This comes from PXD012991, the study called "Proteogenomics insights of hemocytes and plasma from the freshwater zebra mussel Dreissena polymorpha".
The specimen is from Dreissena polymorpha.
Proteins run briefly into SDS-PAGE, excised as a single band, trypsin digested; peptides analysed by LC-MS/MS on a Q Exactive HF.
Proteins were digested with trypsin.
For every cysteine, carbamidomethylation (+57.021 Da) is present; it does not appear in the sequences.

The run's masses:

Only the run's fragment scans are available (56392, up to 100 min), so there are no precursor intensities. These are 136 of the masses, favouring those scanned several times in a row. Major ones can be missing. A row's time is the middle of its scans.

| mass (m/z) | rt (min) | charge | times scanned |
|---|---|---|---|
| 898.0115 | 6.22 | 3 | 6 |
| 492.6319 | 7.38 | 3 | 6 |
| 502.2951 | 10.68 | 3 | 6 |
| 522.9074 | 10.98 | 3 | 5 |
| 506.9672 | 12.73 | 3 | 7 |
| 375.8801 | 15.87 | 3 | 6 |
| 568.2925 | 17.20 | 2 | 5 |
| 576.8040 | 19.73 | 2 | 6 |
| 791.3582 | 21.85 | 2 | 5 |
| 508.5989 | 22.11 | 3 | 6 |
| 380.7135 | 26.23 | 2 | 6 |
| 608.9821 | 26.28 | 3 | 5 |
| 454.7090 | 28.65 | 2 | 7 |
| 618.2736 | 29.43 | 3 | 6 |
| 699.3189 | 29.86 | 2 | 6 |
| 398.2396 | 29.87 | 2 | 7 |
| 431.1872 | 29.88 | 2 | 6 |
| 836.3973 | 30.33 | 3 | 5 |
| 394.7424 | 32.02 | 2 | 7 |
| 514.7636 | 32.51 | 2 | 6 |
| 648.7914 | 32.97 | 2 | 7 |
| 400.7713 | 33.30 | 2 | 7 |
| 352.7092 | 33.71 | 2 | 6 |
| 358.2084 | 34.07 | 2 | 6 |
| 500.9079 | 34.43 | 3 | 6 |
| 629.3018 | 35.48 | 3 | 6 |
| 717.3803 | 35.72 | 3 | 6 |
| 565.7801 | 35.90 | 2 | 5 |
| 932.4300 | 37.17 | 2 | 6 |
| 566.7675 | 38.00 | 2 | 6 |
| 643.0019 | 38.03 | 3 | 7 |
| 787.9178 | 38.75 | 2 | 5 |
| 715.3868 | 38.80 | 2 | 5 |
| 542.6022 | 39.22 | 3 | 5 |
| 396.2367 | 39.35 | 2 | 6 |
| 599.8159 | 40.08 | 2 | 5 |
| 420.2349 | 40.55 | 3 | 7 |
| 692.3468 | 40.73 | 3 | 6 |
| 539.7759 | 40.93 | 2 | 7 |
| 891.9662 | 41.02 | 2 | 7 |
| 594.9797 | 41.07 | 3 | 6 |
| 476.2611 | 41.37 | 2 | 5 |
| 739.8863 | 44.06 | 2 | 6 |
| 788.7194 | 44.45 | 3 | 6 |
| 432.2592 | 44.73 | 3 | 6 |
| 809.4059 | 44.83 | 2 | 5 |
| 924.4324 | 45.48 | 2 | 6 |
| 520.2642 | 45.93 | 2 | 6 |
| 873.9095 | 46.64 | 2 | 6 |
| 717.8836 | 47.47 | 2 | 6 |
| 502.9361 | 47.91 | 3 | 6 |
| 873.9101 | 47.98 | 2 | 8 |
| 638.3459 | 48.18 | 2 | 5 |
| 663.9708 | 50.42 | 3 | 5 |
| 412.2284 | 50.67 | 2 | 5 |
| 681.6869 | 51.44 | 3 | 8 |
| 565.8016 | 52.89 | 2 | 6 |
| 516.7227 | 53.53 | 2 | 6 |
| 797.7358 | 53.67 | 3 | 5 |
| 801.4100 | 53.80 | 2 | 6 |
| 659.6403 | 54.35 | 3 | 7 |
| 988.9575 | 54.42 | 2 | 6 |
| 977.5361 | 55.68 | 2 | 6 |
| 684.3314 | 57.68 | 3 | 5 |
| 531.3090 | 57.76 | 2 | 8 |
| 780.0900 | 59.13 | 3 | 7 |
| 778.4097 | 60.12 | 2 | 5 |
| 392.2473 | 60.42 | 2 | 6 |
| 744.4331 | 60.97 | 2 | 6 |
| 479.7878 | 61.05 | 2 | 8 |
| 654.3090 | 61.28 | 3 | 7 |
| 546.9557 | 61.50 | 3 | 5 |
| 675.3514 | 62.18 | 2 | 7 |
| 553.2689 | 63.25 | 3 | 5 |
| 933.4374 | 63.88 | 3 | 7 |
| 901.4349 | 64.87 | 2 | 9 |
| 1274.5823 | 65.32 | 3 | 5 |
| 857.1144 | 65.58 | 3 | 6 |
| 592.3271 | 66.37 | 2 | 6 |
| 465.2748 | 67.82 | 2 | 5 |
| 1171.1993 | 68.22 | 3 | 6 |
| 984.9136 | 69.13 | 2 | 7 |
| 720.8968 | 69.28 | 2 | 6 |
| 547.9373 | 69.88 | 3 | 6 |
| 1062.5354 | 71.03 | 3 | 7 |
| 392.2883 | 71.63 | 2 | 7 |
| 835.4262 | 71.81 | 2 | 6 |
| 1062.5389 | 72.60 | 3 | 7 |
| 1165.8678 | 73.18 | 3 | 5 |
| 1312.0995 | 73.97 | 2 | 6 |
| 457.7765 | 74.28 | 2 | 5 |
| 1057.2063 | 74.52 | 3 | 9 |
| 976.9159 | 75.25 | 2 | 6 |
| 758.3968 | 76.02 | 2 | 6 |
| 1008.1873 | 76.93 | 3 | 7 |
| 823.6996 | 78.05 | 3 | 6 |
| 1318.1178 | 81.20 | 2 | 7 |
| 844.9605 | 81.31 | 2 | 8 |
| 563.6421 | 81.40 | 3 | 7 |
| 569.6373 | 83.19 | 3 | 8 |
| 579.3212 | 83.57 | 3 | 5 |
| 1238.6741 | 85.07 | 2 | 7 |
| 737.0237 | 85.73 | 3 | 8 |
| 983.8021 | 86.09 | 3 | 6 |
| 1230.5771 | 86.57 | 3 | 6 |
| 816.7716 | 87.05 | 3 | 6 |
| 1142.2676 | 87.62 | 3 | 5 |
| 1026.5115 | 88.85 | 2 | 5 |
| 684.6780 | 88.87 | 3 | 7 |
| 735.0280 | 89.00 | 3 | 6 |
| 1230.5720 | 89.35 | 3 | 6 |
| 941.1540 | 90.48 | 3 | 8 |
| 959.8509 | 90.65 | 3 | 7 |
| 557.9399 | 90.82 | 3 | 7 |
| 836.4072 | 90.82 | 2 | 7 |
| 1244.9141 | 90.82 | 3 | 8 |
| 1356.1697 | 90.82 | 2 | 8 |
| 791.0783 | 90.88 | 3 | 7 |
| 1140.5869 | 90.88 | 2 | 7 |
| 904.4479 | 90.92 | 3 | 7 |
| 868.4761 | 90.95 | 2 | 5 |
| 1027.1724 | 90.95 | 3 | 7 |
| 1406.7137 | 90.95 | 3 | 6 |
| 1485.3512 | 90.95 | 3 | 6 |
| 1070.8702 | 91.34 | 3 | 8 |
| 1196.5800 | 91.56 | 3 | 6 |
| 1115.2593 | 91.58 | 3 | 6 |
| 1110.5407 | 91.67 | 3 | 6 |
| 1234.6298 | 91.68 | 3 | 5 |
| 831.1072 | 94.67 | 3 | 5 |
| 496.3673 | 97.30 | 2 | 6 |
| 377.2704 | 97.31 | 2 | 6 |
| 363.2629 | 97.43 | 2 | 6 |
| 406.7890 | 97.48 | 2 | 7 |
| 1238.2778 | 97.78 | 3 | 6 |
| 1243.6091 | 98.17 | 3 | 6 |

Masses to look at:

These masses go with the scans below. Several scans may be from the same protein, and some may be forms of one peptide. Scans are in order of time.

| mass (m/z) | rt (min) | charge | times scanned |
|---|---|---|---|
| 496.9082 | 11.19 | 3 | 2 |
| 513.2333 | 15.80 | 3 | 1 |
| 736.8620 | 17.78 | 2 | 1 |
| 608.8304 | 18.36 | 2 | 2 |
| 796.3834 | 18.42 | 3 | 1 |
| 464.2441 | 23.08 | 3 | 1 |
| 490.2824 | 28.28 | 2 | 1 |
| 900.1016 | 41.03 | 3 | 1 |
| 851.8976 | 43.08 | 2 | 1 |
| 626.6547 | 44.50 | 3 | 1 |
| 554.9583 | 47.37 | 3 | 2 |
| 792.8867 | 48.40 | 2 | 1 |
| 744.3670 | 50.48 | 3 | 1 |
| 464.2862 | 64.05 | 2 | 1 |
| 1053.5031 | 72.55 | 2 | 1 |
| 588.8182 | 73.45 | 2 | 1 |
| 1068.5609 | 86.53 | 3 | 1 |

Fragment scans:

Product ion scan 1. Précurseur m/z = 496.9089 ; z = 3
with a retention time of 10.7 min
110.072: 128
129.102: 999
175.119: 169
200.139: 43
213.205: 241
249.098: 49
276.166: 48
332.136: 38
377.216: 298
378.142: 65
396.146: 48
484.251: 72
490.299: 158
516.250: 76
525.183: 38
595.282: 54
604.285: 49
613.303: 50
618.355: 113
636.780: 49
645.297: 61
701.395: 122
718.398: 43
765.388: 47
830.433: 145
Peak annotations:
175.119: y1+
276.166: y2+
377.216: y3+
490.299: y4+
618.355: y5+
765.388: y6+
516.250: y8++
645.297: y10++
200.139: b2+
595.282: b5+
701.395: y6-CH4SO+
830.433: y7-CH4SO+
484.251: y8-CH4SO++
636.780: y10-NH3++
110.072: imm. H
Sequence: AKEEHEM[Oxidation]QITTR
Est. probability: 99%
Protein: Eukaryotic translation initiation factor 3 subunit A (DPMN_164992, A0A9D4EW33)

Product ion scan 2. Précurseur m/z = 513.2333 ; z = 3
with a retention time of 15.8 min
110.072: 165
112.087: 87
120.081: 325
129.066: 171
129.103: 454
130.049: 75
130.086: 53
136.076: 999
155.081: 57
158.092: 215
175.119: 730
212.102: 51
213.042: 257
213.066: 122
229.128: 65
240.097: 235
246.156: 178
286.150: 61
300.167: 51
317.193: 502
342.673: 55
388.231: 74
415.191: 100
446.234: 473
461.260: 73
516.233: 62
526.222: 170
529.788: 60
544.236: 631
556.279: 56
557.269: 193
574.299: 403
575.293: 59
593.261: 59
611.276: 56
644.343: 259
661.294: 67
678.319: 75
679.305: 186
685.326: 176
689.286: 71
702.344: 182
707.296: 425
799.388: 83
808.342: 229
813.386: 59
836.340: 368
Peak annotations:
175.119: y1+
246.156: y2+
317.193: y3+
446.234: y4+
574.299: y5+
702.344: y6+
286.150: b2+
415.191: b3+
544.236: b4+
707.296: b5+
836.340: b6+
158.092: y1-NH3+
229.128: y2-NH3+
300.167: y3-NH3+
556.279: y5-H2O+
557.269: y5-NH3+
685.326: y6-NH3+
342.673: y6-H2O++
813.386: y7-H2O+
526.222: b4-H2O+
689.286: b5-H2O+
679.305: a5+
808.342: a6+
112.087: imm. R-NH3
136.076: imm. Y
Sequence: EREEYEQQEAAR
Est. probability: 99%
Protein: Eukaryotic translation initiation factor 3 subunit A (DPMN_164992, A0A9D4EW33)

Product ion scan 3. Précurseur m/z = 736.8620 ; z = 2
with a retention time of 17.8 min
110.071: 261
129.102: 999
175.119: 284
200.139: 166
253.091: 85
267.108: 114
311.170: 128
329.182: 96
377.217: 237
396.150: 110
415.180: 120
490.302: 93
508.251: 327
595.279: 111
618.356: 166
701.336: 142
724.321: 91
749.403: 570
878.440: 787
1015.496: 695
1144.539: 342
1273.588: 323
Against scan 1, this peptide measures about 16.00 Da lighter. Shared peaks include scan 1's b2+, b5+, y1+, y3+, y4+ and y5+. Moved by the same mass, divided by the ion's charge: scan 1's y6+ to 749.403, y8++ to 508.251.
Peak annotations:
175.119: y1+
377.217: y3+
490.302: y4+
618.356: y5+
749.403: y6+
878.440: y7+
1015.496: y8+
508.251: y8++
1144.539: y9+
1273.588: y10+
701.336: y11++
200.139: b2+
329.182: b3+
595.279: b5+
724.321: b6+
311.170: b3-H2O+
267.108: internal EH
396.150: internal EEH
110.071: imm. H
Sequence: AKEEHEMQITTR
Est. probability: 99%
Protein: Eukaryotic translation initiation factor 3 subunit A (DPMN_164992, A0A9D4EW33)

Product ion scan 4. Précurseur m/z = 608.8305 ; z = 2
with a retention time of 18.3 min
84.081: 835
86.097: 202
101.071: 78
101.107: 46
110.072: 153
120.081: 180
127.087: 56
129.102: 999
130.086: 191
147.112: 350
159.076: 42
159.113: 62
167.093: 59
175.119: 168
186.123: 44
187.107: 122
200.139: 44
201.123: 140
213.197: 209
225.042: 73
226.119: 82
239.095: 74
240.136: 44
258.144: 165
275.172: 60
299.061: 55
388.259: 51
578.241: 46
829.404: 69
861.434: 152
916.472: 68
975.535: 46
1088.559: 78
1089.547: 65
Peak annotations:
147.112: y1+
275.172: y2+
388.259: y3+
861.434: y7+
1088.559: y9+
829.404: b7+
129.102: y1-H2O+
130.086: y1-NH3+
258.144: y2-NH3+
226.119: b2-NH3+
101.107: a1+
84.081: imm. K-NH3
86.097: imm. L/I
101.071: imm. Q
Sequence: KNLSQEELQK
Est. probability: 95%
Protein: Eukaryotic translation initiation factor 3 subunit A (DPMN_164992, A0A9D4EW33)

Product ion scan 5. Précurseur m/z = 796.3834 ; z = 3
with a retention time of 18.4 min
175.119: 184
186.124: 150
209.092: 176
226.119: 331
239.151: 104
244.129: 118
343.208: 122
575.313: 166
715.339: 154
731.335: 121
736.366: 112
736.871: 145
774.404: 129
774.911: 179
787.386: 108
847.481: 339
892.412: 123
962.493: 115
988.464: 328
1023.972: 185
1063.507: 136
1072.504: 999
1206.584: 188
Peak annotations:
175.119: y1+
847.481: y7+
962.493: y8+
1206.584: y10+
736.366: y12++
988.464: y17++
1023.972: y18++
1072.504: y19++
715.339: y19+++
244.129: b2+
892.412: y15-H2O++
1063.507: y19-H2O++
226.119: b2-H2O+
736.871: y12++ iso1
Sequence: DKPASSSQDHKEDDGWTTVKR
Est. probability: 90%
Protein: Eukaryotic translation initiation factor 3 subunit A (DPMN_164992, A0A9D4EW33)

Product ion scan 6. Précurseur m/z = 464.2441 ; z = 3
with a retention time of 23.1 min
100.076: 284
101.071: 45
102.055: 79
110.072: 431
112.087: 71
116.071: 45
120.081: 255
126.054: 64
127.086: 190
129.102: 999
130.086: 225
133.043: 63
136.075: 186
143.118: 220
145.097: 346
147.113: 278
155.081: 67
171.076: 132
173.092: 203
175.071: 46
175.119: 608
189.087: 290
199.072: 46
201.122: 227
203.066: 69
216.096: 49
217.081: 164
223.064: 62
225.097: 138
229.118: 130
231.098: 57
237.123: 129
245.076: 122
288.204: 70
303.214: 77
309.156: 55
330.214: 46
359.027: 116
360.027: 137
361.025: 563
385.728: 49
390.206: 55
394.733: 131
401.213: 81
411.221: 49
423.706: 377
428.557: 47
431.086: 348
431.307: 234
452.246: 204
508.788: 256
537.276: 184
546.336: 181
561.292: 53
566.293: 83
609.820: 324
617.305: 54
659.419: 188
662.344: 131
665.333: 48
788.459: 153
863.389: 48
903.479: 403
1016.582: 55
Peak annotations:
175.119: y1+
303.214: y2+
431.307: y3+
546.336: y4+
659.419: y5+
330.214: y5++
788.459: y6+
394.733: y6++
903.479: y7+
452.246: y7++
1016.582: y8+
508.788: y8++
609.820: y10++
173.092: b2+
385.728: y6-H2O++
155.081: b2-H2O+
145.097: a2+
102.055: imm. E
112.087: imm. R-NH3
Sequence: ATSDLDEIDKKR
Est. probability: 99%
Protein: EF-hand domain-containing protein (DPMN_012851, A0A9D4N384)

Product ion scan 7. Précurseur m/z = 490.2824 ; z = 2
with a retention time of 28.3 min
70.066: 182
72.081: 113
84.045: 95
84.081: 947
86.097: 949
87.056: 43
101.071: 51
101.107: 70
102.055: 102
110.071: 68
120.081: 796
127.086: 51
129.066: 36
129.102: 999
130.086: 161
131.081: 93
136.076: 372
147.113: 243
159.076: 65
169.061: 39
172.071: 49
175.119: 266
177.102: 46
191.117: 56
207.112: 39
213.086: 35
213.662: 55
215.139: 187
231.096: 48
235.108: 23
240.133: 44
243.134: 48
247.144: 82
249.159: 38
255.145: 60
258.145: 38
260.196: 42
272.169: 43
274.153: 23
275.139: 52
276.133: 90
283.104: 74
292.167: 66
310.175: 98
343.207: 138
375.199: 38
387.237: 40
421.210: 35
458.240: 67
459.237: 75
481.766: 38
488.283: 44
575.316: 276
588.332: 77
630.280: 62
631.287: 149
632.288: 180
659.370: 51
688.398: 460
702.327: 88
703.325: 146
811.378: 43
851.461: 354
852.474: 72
Peak annotations:
175.119: y1+
375.199: y3+
488.283: y4+
575.316: y5+
688.398: y6+
851.461: y7+
292.167: b2+
274.153: b2-H2O+
275.139: b2-NH3+
387.237: b3-H2O+
659.370: b6-NH3+
101.107: a1+
481.766: parent-NH3++
84.045: imm. E-H2O
84.081: imm. K-NH3
86.097: imm. L/I
102.055: imm. E
136.076: imm. Y
Sequence: KYISLAER
Est. probability: 99%
Protein: Eukaryotic translation initiation factor 3 subunit A (DPMN_164992, A0A9D4EW33)

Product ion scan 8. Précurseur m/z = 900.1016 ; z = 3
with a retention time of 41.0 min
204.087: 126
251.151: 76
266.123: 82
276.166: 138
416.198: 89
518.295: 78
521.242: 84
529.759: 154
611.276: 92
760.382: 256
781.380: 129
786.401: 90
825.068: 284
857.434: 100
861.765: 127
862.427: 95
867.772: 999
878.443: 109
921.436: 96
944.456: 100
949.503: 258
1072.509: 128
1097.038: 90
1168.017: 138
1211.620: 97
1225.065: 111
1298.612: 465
Peak annotations:
276.166: y2+
518.295: y4+
786.401: y6+
857.434: y7+
1072.509: y9+
1298.612: y11+
266.123: b2+
416.198: b7++
944.456: b8+
529.759: b9++
521.242: b9-NH3++
Sequence: HQHQQTAINLNNPESQAMHLETR at M+1
Est. probability: 70%
Competing matches: HQHQQTAINLNN[Deamidated]PESQAMHLETR [10%]; HQHQQTAINLN[Deamidated]NPESQAMHLETR [5%]
Protein: Eukaryotic translation initiation factor 3 subunit A (DPMN_164992, A0A9D4EW33)

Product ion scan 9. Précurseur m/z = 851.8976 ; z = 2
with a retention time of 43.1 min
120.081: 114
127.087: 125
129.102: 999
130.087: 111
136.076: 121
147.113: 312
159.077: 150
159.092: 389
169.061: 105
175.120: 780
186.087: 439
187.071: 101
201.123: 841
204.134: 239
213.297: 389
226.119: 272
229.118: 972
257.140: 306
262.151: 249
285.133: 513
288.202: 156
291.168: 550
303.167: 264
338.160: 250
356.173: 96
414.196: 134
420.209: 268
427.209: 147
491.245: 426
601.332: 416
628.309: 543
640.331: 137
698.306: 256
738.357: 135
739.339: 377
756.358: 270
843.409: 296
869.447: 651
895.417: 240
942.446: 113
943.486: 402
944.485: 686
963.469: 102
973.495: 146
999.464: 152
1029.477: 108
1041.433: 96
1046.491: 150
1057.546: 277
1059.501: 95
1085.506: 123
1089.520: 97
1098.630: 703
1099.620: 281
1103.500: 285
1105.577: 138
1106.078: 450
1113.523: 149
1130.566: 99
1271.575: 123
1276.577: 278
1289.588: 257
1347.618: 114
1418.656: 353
Peak annotations:
175.120: y1+
262.151: y2+
601.332: y5+
942.446: y8+
999.464: y9+
1113.523: y10+
1276.577: y11+
1347.618: y12+
1418.656: y13+
285.133: b2+
356.173: b3+
427.209: b4+
414.196: y7-H2O++
338.160: b3-H2O+
257.140: a2+
120.081: imm. F
136.076: imm. Y
Sequence: HFAAYNGPEDLPESR
Est. probability: 99%
Protein: Fibronectin type III-like domain-containing protein (DPMN_042668, A0A9D4D0X4)

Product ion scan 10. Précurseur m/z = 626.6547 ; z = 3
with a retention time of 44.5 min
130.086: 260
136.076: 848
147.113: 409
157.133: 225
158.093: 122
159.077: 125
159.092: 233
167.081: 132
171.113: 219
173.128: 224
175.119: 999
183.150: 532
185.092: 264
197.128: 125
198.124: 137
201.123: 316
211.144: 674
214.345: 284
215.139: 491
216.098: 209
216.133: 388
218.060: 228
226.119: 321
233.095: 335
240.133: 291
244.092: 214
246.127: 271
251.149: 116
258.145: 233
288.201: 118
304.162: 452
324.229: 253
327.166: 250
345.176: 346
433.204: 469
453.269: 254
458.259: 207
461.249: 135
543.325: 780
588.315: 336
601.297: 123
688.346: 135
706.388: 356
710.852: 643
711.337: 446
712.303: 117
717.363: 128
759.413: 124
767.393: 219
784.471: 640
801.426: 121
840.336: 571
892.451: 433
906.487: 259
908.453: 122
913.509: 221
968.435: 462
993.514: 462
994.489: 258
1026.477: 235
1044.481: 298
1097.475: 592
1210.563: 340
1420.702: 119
Peak annotations:
175.119: y1+
304.162: y2+
433.204: y3+
840.336: y6+
968.435: y7+
1097.475: y8+
1210.563: y9+
1420.702: y11+
710.852: y11++
767.393: y12++
216.133: b2+
345.176: b3+
458.259: b4+
158.093: y1-NH3+
198.124: b2-H2O+
327.166: b3-H2O+
324.229: internal LPL
453.269: internal ELPL
136.076: imm. Y
Sequence: SKELPLLEKEYDEER
Est. probability: 99%
Protein: Eukaryotic translation initiation factor 3 subunit A (DPMN_164992, A0A9D4EW33)

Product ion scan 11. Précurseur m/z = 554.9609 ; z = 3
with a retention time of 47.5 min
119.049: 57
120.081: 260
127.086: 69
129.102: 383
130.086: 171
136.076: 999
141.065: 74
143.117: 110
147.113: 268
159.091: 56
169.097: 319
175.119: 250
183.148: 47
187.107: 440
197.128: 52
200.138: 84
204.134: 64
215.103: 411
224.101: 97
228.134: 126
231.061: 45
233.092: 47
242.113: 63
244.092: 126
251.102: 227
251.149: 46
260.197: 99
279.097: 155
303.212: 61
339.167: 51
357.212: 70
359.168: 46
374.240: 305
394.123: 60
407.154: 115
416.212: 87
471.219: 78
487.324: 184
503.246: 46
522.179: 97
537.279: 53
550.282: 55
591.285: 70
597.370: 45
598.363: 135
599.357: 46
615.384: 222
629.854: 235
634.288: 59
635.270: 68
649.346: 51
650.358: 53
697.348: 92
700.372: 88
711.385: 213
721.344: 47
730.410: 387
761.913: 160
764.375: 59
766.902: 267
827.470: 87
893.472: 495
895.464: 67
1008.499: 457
Peak annotations:
175.119: y1+
303.212: y2+
730.410: y6+
827.470: y7+
629.854: y10++
711.385: y11++
761.913: y12++
141.065: b1+
242.113: b2+
200.138: y3-NH3++
224.101: b2-H2O+
120.081: imm. F
136.076: imm. Y
Sequence: [Carbamyl]-PTYFQRPENALKR
Est. probability: 80%
Protein: Eukaryotic translation initiation factor 3 subunit A (DPMN_164992, A0A9D4EW33), if the peptide is right

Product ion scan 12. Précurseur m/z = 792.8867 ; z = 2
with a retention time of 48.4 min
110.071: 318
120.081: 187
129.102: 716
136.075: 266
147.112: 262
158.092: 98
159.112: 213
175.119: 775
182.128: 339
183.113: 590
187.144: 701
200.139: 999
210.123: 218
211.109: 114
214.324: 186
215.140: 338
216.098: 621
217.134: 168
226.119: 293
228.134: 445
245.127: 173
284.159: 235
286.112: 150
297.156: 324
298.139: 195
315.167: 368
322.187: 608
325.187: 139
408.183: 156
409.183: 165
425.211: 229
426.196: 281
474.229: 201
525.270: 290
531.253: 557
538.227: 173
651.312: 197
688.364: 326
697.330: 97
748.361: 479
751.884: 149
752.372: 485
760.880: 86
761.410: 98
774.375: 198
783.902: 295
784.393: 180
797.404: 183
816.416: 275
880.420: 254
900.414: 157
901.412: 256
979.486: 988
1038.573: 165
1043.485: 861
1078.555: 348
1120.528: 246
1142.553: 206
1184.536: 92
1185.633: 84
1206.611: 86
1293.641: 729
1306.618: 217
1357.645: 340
Peak annotations:
175.119: y1+
409.183: y3+
538.227: y4+
651.312: y5+
880.420: y7+
1043.485: y8+
1142.553: y9+
1357.645: y11+
228.134: b2+
315.167: b3+
158.092: y1-NH3+
245.127: y2-NH3+
474.229: y4-CH4SO+
688.364: y6-CH4SO+
816.416: y7-CH4SO+
979.486: y8-CH4SO+
1078.555: y9-CH4SO+
1206.611: y10-CH4SO+
1293.641: y11-CH4SO+
210.123: b2-H2O+
211.109: b2-NH3+
297.156: b3-H2O+
298.139: b3-NH3+
425.211: b4-H2O+
426.196: b4-NH3+
525.270: b5-NH3+
200.139: a2+
136.075: imm. Y
Sequence: QVSQVYQTIEM[Oxidation]SR
Est. probability: 99%
Protein: Eukaryotic translation initiation factor 3 subunit A (DPMN_164992, A0A9D4EW33)

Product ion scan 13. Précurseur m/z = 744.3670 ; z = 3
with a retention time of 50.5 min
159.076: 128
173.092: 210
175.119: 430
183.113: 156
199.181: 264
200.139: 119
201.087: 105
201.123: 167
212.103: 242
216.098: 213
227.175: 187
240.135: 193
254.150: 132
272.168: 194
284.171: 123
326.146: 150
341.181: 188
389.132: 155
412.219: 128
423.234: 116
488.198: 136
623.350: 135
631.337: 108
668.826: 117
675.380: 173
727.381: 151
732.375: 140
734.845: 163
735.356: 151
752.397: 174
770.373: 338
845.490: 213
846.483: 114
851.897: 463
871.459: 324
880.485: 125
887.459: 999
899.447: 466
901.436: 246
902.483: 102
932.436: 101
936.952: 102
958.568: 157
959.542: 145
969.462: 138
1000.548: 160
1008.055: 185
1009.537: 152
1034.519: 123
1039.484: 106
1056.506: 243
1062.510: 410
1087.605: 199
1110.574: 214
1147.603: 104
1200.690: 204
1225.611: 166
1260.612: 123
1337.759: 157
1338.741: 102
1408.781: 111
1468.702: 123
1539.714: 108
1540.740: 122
Peak annotations:
175.119: y1+
423.234: y3+
623.350: y5+
752.397: y6+
880.485: y7+
1009.537: y8+
1110.574: y9+
1225.611: y10+
1468.702: y12+
734.845: y12++
1539.714: y13+
770.373: y13++
851.897: y14++
901.436: y15++
936.952: y16++
159.076: b2+
735.356: y6-NH3+
668.826: y11-NH3++
240.135: b3-H2O+
341.181: b4-H2O+
412.219: b5-H2O+
969.462: b18-H2O++
Sequence: ASVTAVYADQDTEKETVFTR
Est. probability: 99%
Protein: SMC hinge domain-containing protein (DPMN_121292, A0A9D4GPU6)
Probably mixed in: TNPNNPALAHLETIPTSVGKR, 3+, precursor 744.07. Ions: b2+ 216.098, y9+ 958.568, y10+ 1087.605, y11+ 1200.690, y12+ 1337.759

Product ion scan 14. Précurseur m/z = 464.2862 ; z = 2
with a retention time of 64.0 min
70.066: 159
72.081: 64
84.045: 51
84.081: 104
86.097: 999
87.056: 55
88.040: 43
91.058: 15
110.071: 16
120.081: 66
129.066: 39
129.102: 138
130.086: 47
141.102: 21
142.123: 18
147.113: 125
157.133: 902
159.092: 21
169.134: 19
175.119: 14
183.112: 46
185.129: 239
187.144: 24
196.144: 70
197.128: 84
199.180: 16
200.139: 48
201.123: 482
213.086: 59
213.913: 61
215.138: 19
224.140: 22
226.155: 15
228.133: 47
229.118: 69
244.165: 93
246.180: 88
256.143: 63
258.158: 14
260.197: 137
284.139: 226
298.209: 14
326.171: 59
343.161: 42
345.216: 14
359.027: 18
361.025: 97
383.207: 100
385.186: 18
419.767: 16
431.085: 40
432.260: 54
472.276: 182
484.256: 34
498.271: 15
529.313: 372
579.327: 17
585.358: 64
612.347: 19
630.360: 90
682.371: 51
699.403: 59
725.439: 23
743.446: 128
Peak annotations:
147.113: y1+
246.180: y2+
432.260: y3+
529.313: y4+
630.360: y5+
743.446: y6+
185.129: b2+
298.209: b3+
129.102: y1-H2O+
130.086: y1-NH3+
612.347: y5-H2O+
725.439: y6-H2O+
419.767: y7-H2O++
157.133: a2+
187.144: internal LT-CO
197.128: internal LT-H2O
215.138: internal LT
256.143: internal PW-CO
284.139: internal PW
383.207: internal PWV
385.186: internal TPW
484.256: internal TPWV
498.271: internal LTPW
70.066: imm. P
72.081: imm. V
84.081: imm. K-NH3
86.097: imm. L/I
159.092: imm. W
Sequence: AILTPWVK
Est. probability: 99%
Protein: Eukaryotic translation initiation factor 3 subunit A (DPMN_164992, A0A9D4EW33)

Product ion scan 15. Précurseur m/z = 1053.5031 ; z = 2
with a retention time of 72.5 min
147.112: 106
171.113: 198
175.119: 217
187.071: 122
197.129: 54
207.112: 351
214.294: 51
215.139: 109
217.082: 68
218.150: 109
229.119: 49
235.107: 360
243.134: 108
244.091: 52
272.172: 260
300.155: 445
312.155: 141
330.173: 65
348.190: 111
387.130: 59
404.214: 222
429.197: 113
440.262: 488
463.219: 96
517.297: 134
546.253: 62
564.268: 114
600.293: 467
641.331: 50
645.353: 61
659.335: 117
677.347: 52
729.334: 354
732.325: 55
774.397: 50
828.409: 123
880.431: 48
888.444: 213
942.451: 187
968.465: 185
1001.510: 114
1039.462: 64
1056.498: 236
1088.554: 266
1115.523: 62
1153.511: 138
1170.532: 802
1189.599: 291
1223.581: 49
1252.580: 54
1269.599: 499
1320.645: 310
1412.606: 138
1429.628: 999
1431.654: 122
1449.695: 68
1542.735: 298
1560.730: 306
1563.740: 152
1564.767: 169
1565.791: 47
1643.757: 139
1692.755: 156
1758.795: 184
Peak annotations:
147.112: y1+
218.150: y2+
404.214: y4+
517.297: y5+
645.353: y6+
774.397: y7+
888.444: y8+
1001.510: y9+
1088.554: y10+
1189.599: y11+
1320.645: y12+
1449.695: y13+
1563.740: y14+
1692.755: y15+
171.113: b2+
300.155: b3+
1758.795: b16+
1431.654: y13-H2O+
429.197: internal GEIE
Sequence: IGEIENEMTSINEQLGEAK at M+1
Est. probability: 98%
Protein: SMC hinge domain-containing protein (DPMN_121292, A0A9D4GPU6)

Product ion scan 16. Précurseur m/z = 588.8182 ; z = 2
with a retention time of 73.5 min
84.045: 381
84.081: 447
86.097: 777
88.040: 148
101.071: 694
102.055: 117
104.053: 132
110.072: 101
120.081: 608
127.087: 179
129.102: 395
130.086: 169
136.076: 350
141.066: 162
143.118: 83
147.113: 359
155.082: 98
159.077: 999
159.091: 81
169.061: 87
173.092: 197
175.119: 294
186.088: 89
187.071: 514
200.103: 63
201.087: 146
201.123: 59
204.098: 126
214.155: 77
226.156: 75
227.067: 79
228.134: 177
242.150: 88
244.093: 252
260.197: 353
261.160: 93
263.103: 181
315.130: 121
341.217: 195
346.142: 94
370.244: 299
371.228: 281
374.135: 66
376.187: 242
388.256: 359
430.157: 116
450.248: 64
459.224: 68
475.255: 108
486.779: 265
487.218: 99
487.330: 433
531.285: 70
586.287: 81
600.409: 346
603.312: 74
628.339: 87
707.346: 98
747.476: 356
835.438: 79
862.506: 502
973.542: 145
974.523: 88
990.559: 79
Peak annotations:
147.113: y1+
260.197: y2+
388.256: y3+
600.409: y5+
747.476: y6+
862.506: y7+
990.559: y8+
187.071: b2+
315.130: b3+
430.157: b4+
129.102: y1-H2O+
130.086: y1-NH3+
370.244: y3-H2O+
371.228: y3-NH3+
973.542: y8-NH3+
486.779: y8-H2O++
169.061: b2-H2O+
88.040: a1+
159.077: a2+
200.103: internal AQ
214.155: internal QL-CO
228.134: internal VQ
242.150: internal QL
244.093: internal QD
261.160: internal FL
263.103: internal DF
341.217: internal LVQ
376.187: internal DFL
475.255: internal DFLV
84.045: imm. Q-NH3
84.081: imm. K-NH3
86.097: imm. L/I
101.071: imm. Q
120.081: imm. F
Sequence: DAQDFLVQLK
Est. probability: 99%
Protein: Eukaryotic translation initiation factor 3 subunit A (DPMN_164992, A0A9D4EW33)

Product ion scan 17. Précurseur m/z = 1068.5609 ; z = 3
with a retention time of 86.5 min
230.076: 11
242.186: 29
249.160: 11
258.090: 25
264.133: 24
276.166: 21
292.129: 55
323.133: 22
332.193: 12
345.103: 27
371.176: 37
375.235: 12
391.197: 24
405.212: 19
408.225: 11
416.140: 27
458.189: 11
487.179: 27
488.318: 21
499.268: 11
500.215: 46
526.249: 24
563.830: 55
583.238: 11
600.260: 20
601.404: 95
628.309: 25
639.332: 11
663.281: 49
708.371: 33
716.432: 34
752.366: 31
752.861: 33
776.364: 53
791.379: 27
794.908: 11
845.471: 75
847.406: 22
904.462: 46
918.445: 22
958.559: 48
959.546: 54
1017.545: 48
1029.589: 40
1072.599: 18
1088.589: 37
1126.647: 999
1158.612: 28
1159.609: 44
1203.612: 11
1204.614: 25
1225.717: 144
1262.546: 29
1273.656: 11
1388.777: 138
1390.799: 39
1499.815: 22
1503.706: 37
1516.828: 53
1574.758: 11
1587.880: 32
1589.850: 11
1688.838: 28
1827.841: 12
Peak annotations:
276.166: y2+
375.235: y3+
488.318: y4+
601.404: y5+
716.432: y6+
845.471: y7+
958.559: y8+
1029.589: y9+
1126.647: y10+
563.830: y10++
1225.717: y11+
1388.777: y12+
1516.828: y13+
1587.880: y14+
242.186: b2+
499.268: b4+
904.462: b7+
1017.545: b8+
1088.589: b9+
1159.609: b10+
1273.656: b11+
1503.706: b13+
752.366: b13++
1499.815: y13-NH3+
230.076: internal ND
258.090: internal PC
264.133: internal QY-CO
292.129: internal QY
345.103: internal NDD
371.176: internal PCI
391.197: internal QYV
416.140: internal ANDD
458.189: internal NDDL
500.215: internal PCIE
526.249: internal PALED
639.332: internal PALEDI
663.281: internal PCIEY
776.364: internal PCIEYI
752.861: b13++ iso1
Sequence: IKPCIEYIAANDDLAQYVPALEDIIVTR
Est. probability: 99%
Protein: Eukaryotic translation initiation factor 3 subunit A (DPMN_164992, A0A9D4EW33)

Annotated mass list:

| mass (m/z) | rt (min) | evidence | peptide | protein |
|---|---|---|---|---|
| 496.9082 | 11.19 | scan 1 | AKEEHEM[Oxidation]QITTR | Eukaryotic translation initiation factor 3 subunit A (A0A9D4EW33) |
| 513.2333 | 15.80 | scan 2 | EREEYEQQEAAR | Eukaryotic translation initiation factor 3 subunit A (A0A9D4EW33) |
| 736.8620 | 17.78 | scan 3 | AKEEHEMQITTR | Eukaryotic translation initiation factor 3 subunit A (A0A9D4EW33) |
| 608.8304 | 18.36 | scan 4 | KNLSQEELQK | Eukaryotic translation initiation factor 3 subunit A (A0A9D4EW33) |
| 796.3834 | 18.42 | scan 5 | DKPASSSQDHKEDDGWTTVKR | Eukaryotic translation initiation factor 3 subunit A (A0A9D4EW33) |
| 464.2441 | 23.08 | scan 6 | ATSDLDEIDKKR | EF-hand domain-containing protein (A0A9D4N384) |
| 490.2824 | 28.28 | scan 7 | KYISLAER | Eukaryotic translation initiation factor 3 subunit A (A0A9D4EW33) |
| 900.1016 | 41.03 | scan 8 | HQHQQTAINLNNPESQAMHLETR at M+1 (uncertain) | Eukaryotic translation initiation factor 3 subunit A (A0A9D4EW33) |
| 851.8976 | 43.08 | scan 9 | HFAAYNGPEDLPESR | Fibronectin type III-like domain-containing protein (A0A9D4D0X4) |
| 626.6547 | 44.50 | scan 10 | SKELPLLEKEYDEER | Eukaryotic translation initiation factor 3 subunit A (A0A9D4EW33) |
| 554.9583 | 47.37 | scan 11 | [Carbamyl]-PTYFQRPENALKR (uncertain) | Eukaryotic translation initiation factor 3 subunit A (A0A9D4EW33), if the peptide is right |
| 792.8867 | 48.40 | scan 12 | QVSQVYQTIEM[Oxidation]SR | Eukaryotic translation initiation factor 3 subunit A (A0A9D4EW33) |
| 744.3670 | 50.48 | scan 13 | ASVTAVYADQDTEKETVFTR | SMC hinge domain-containing protein (A0A9D4GPU6) |
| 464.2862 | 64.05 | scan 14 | AILTPWVK | Eukaryotic translation initiation factor 3 subunit A (A0A9D4EW33) |
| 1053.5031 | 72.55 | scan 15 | IGEIENEMTSINEQLGEAK at M+1 | SMC hinge domain-containing protein (A0A9D4GPU6) |
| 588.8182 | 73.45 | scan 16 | DAQDFLVQLK | Eukaryotic translation initiation factor 3 subunit A (A0A9D4EW33) |
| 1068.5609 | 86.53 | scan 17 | IKPCIEYIAANDDLAQYVPALEDIIVTR | Eukaryotic translation initiation factor 3 subunit A (A0A9D4EW33) |

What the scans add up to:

- Scans 1, 2, 3, 4, 5, 7, 8, 10, 12, 14, 16 and 17: 11 peptides of Eukaryotic translation initiation factor 3 subunit A (DPMN_164992, A0A9D4EW33). These scans cover residues 92-99, 144-151, 211-233, 308-317, 407-434, 438-450, 593-604, 707-721, 739-750, 759-768 and 1279-1299 of its 1299 residues. Scan 11 may belong here too.
- Scans 13 and 15: 2 peptides of SMC hinge domain-containing protein (DPMN_121292, A0A9D4GPU6). These scans cover residues 41-60 and 434-452 of its 1217 residues.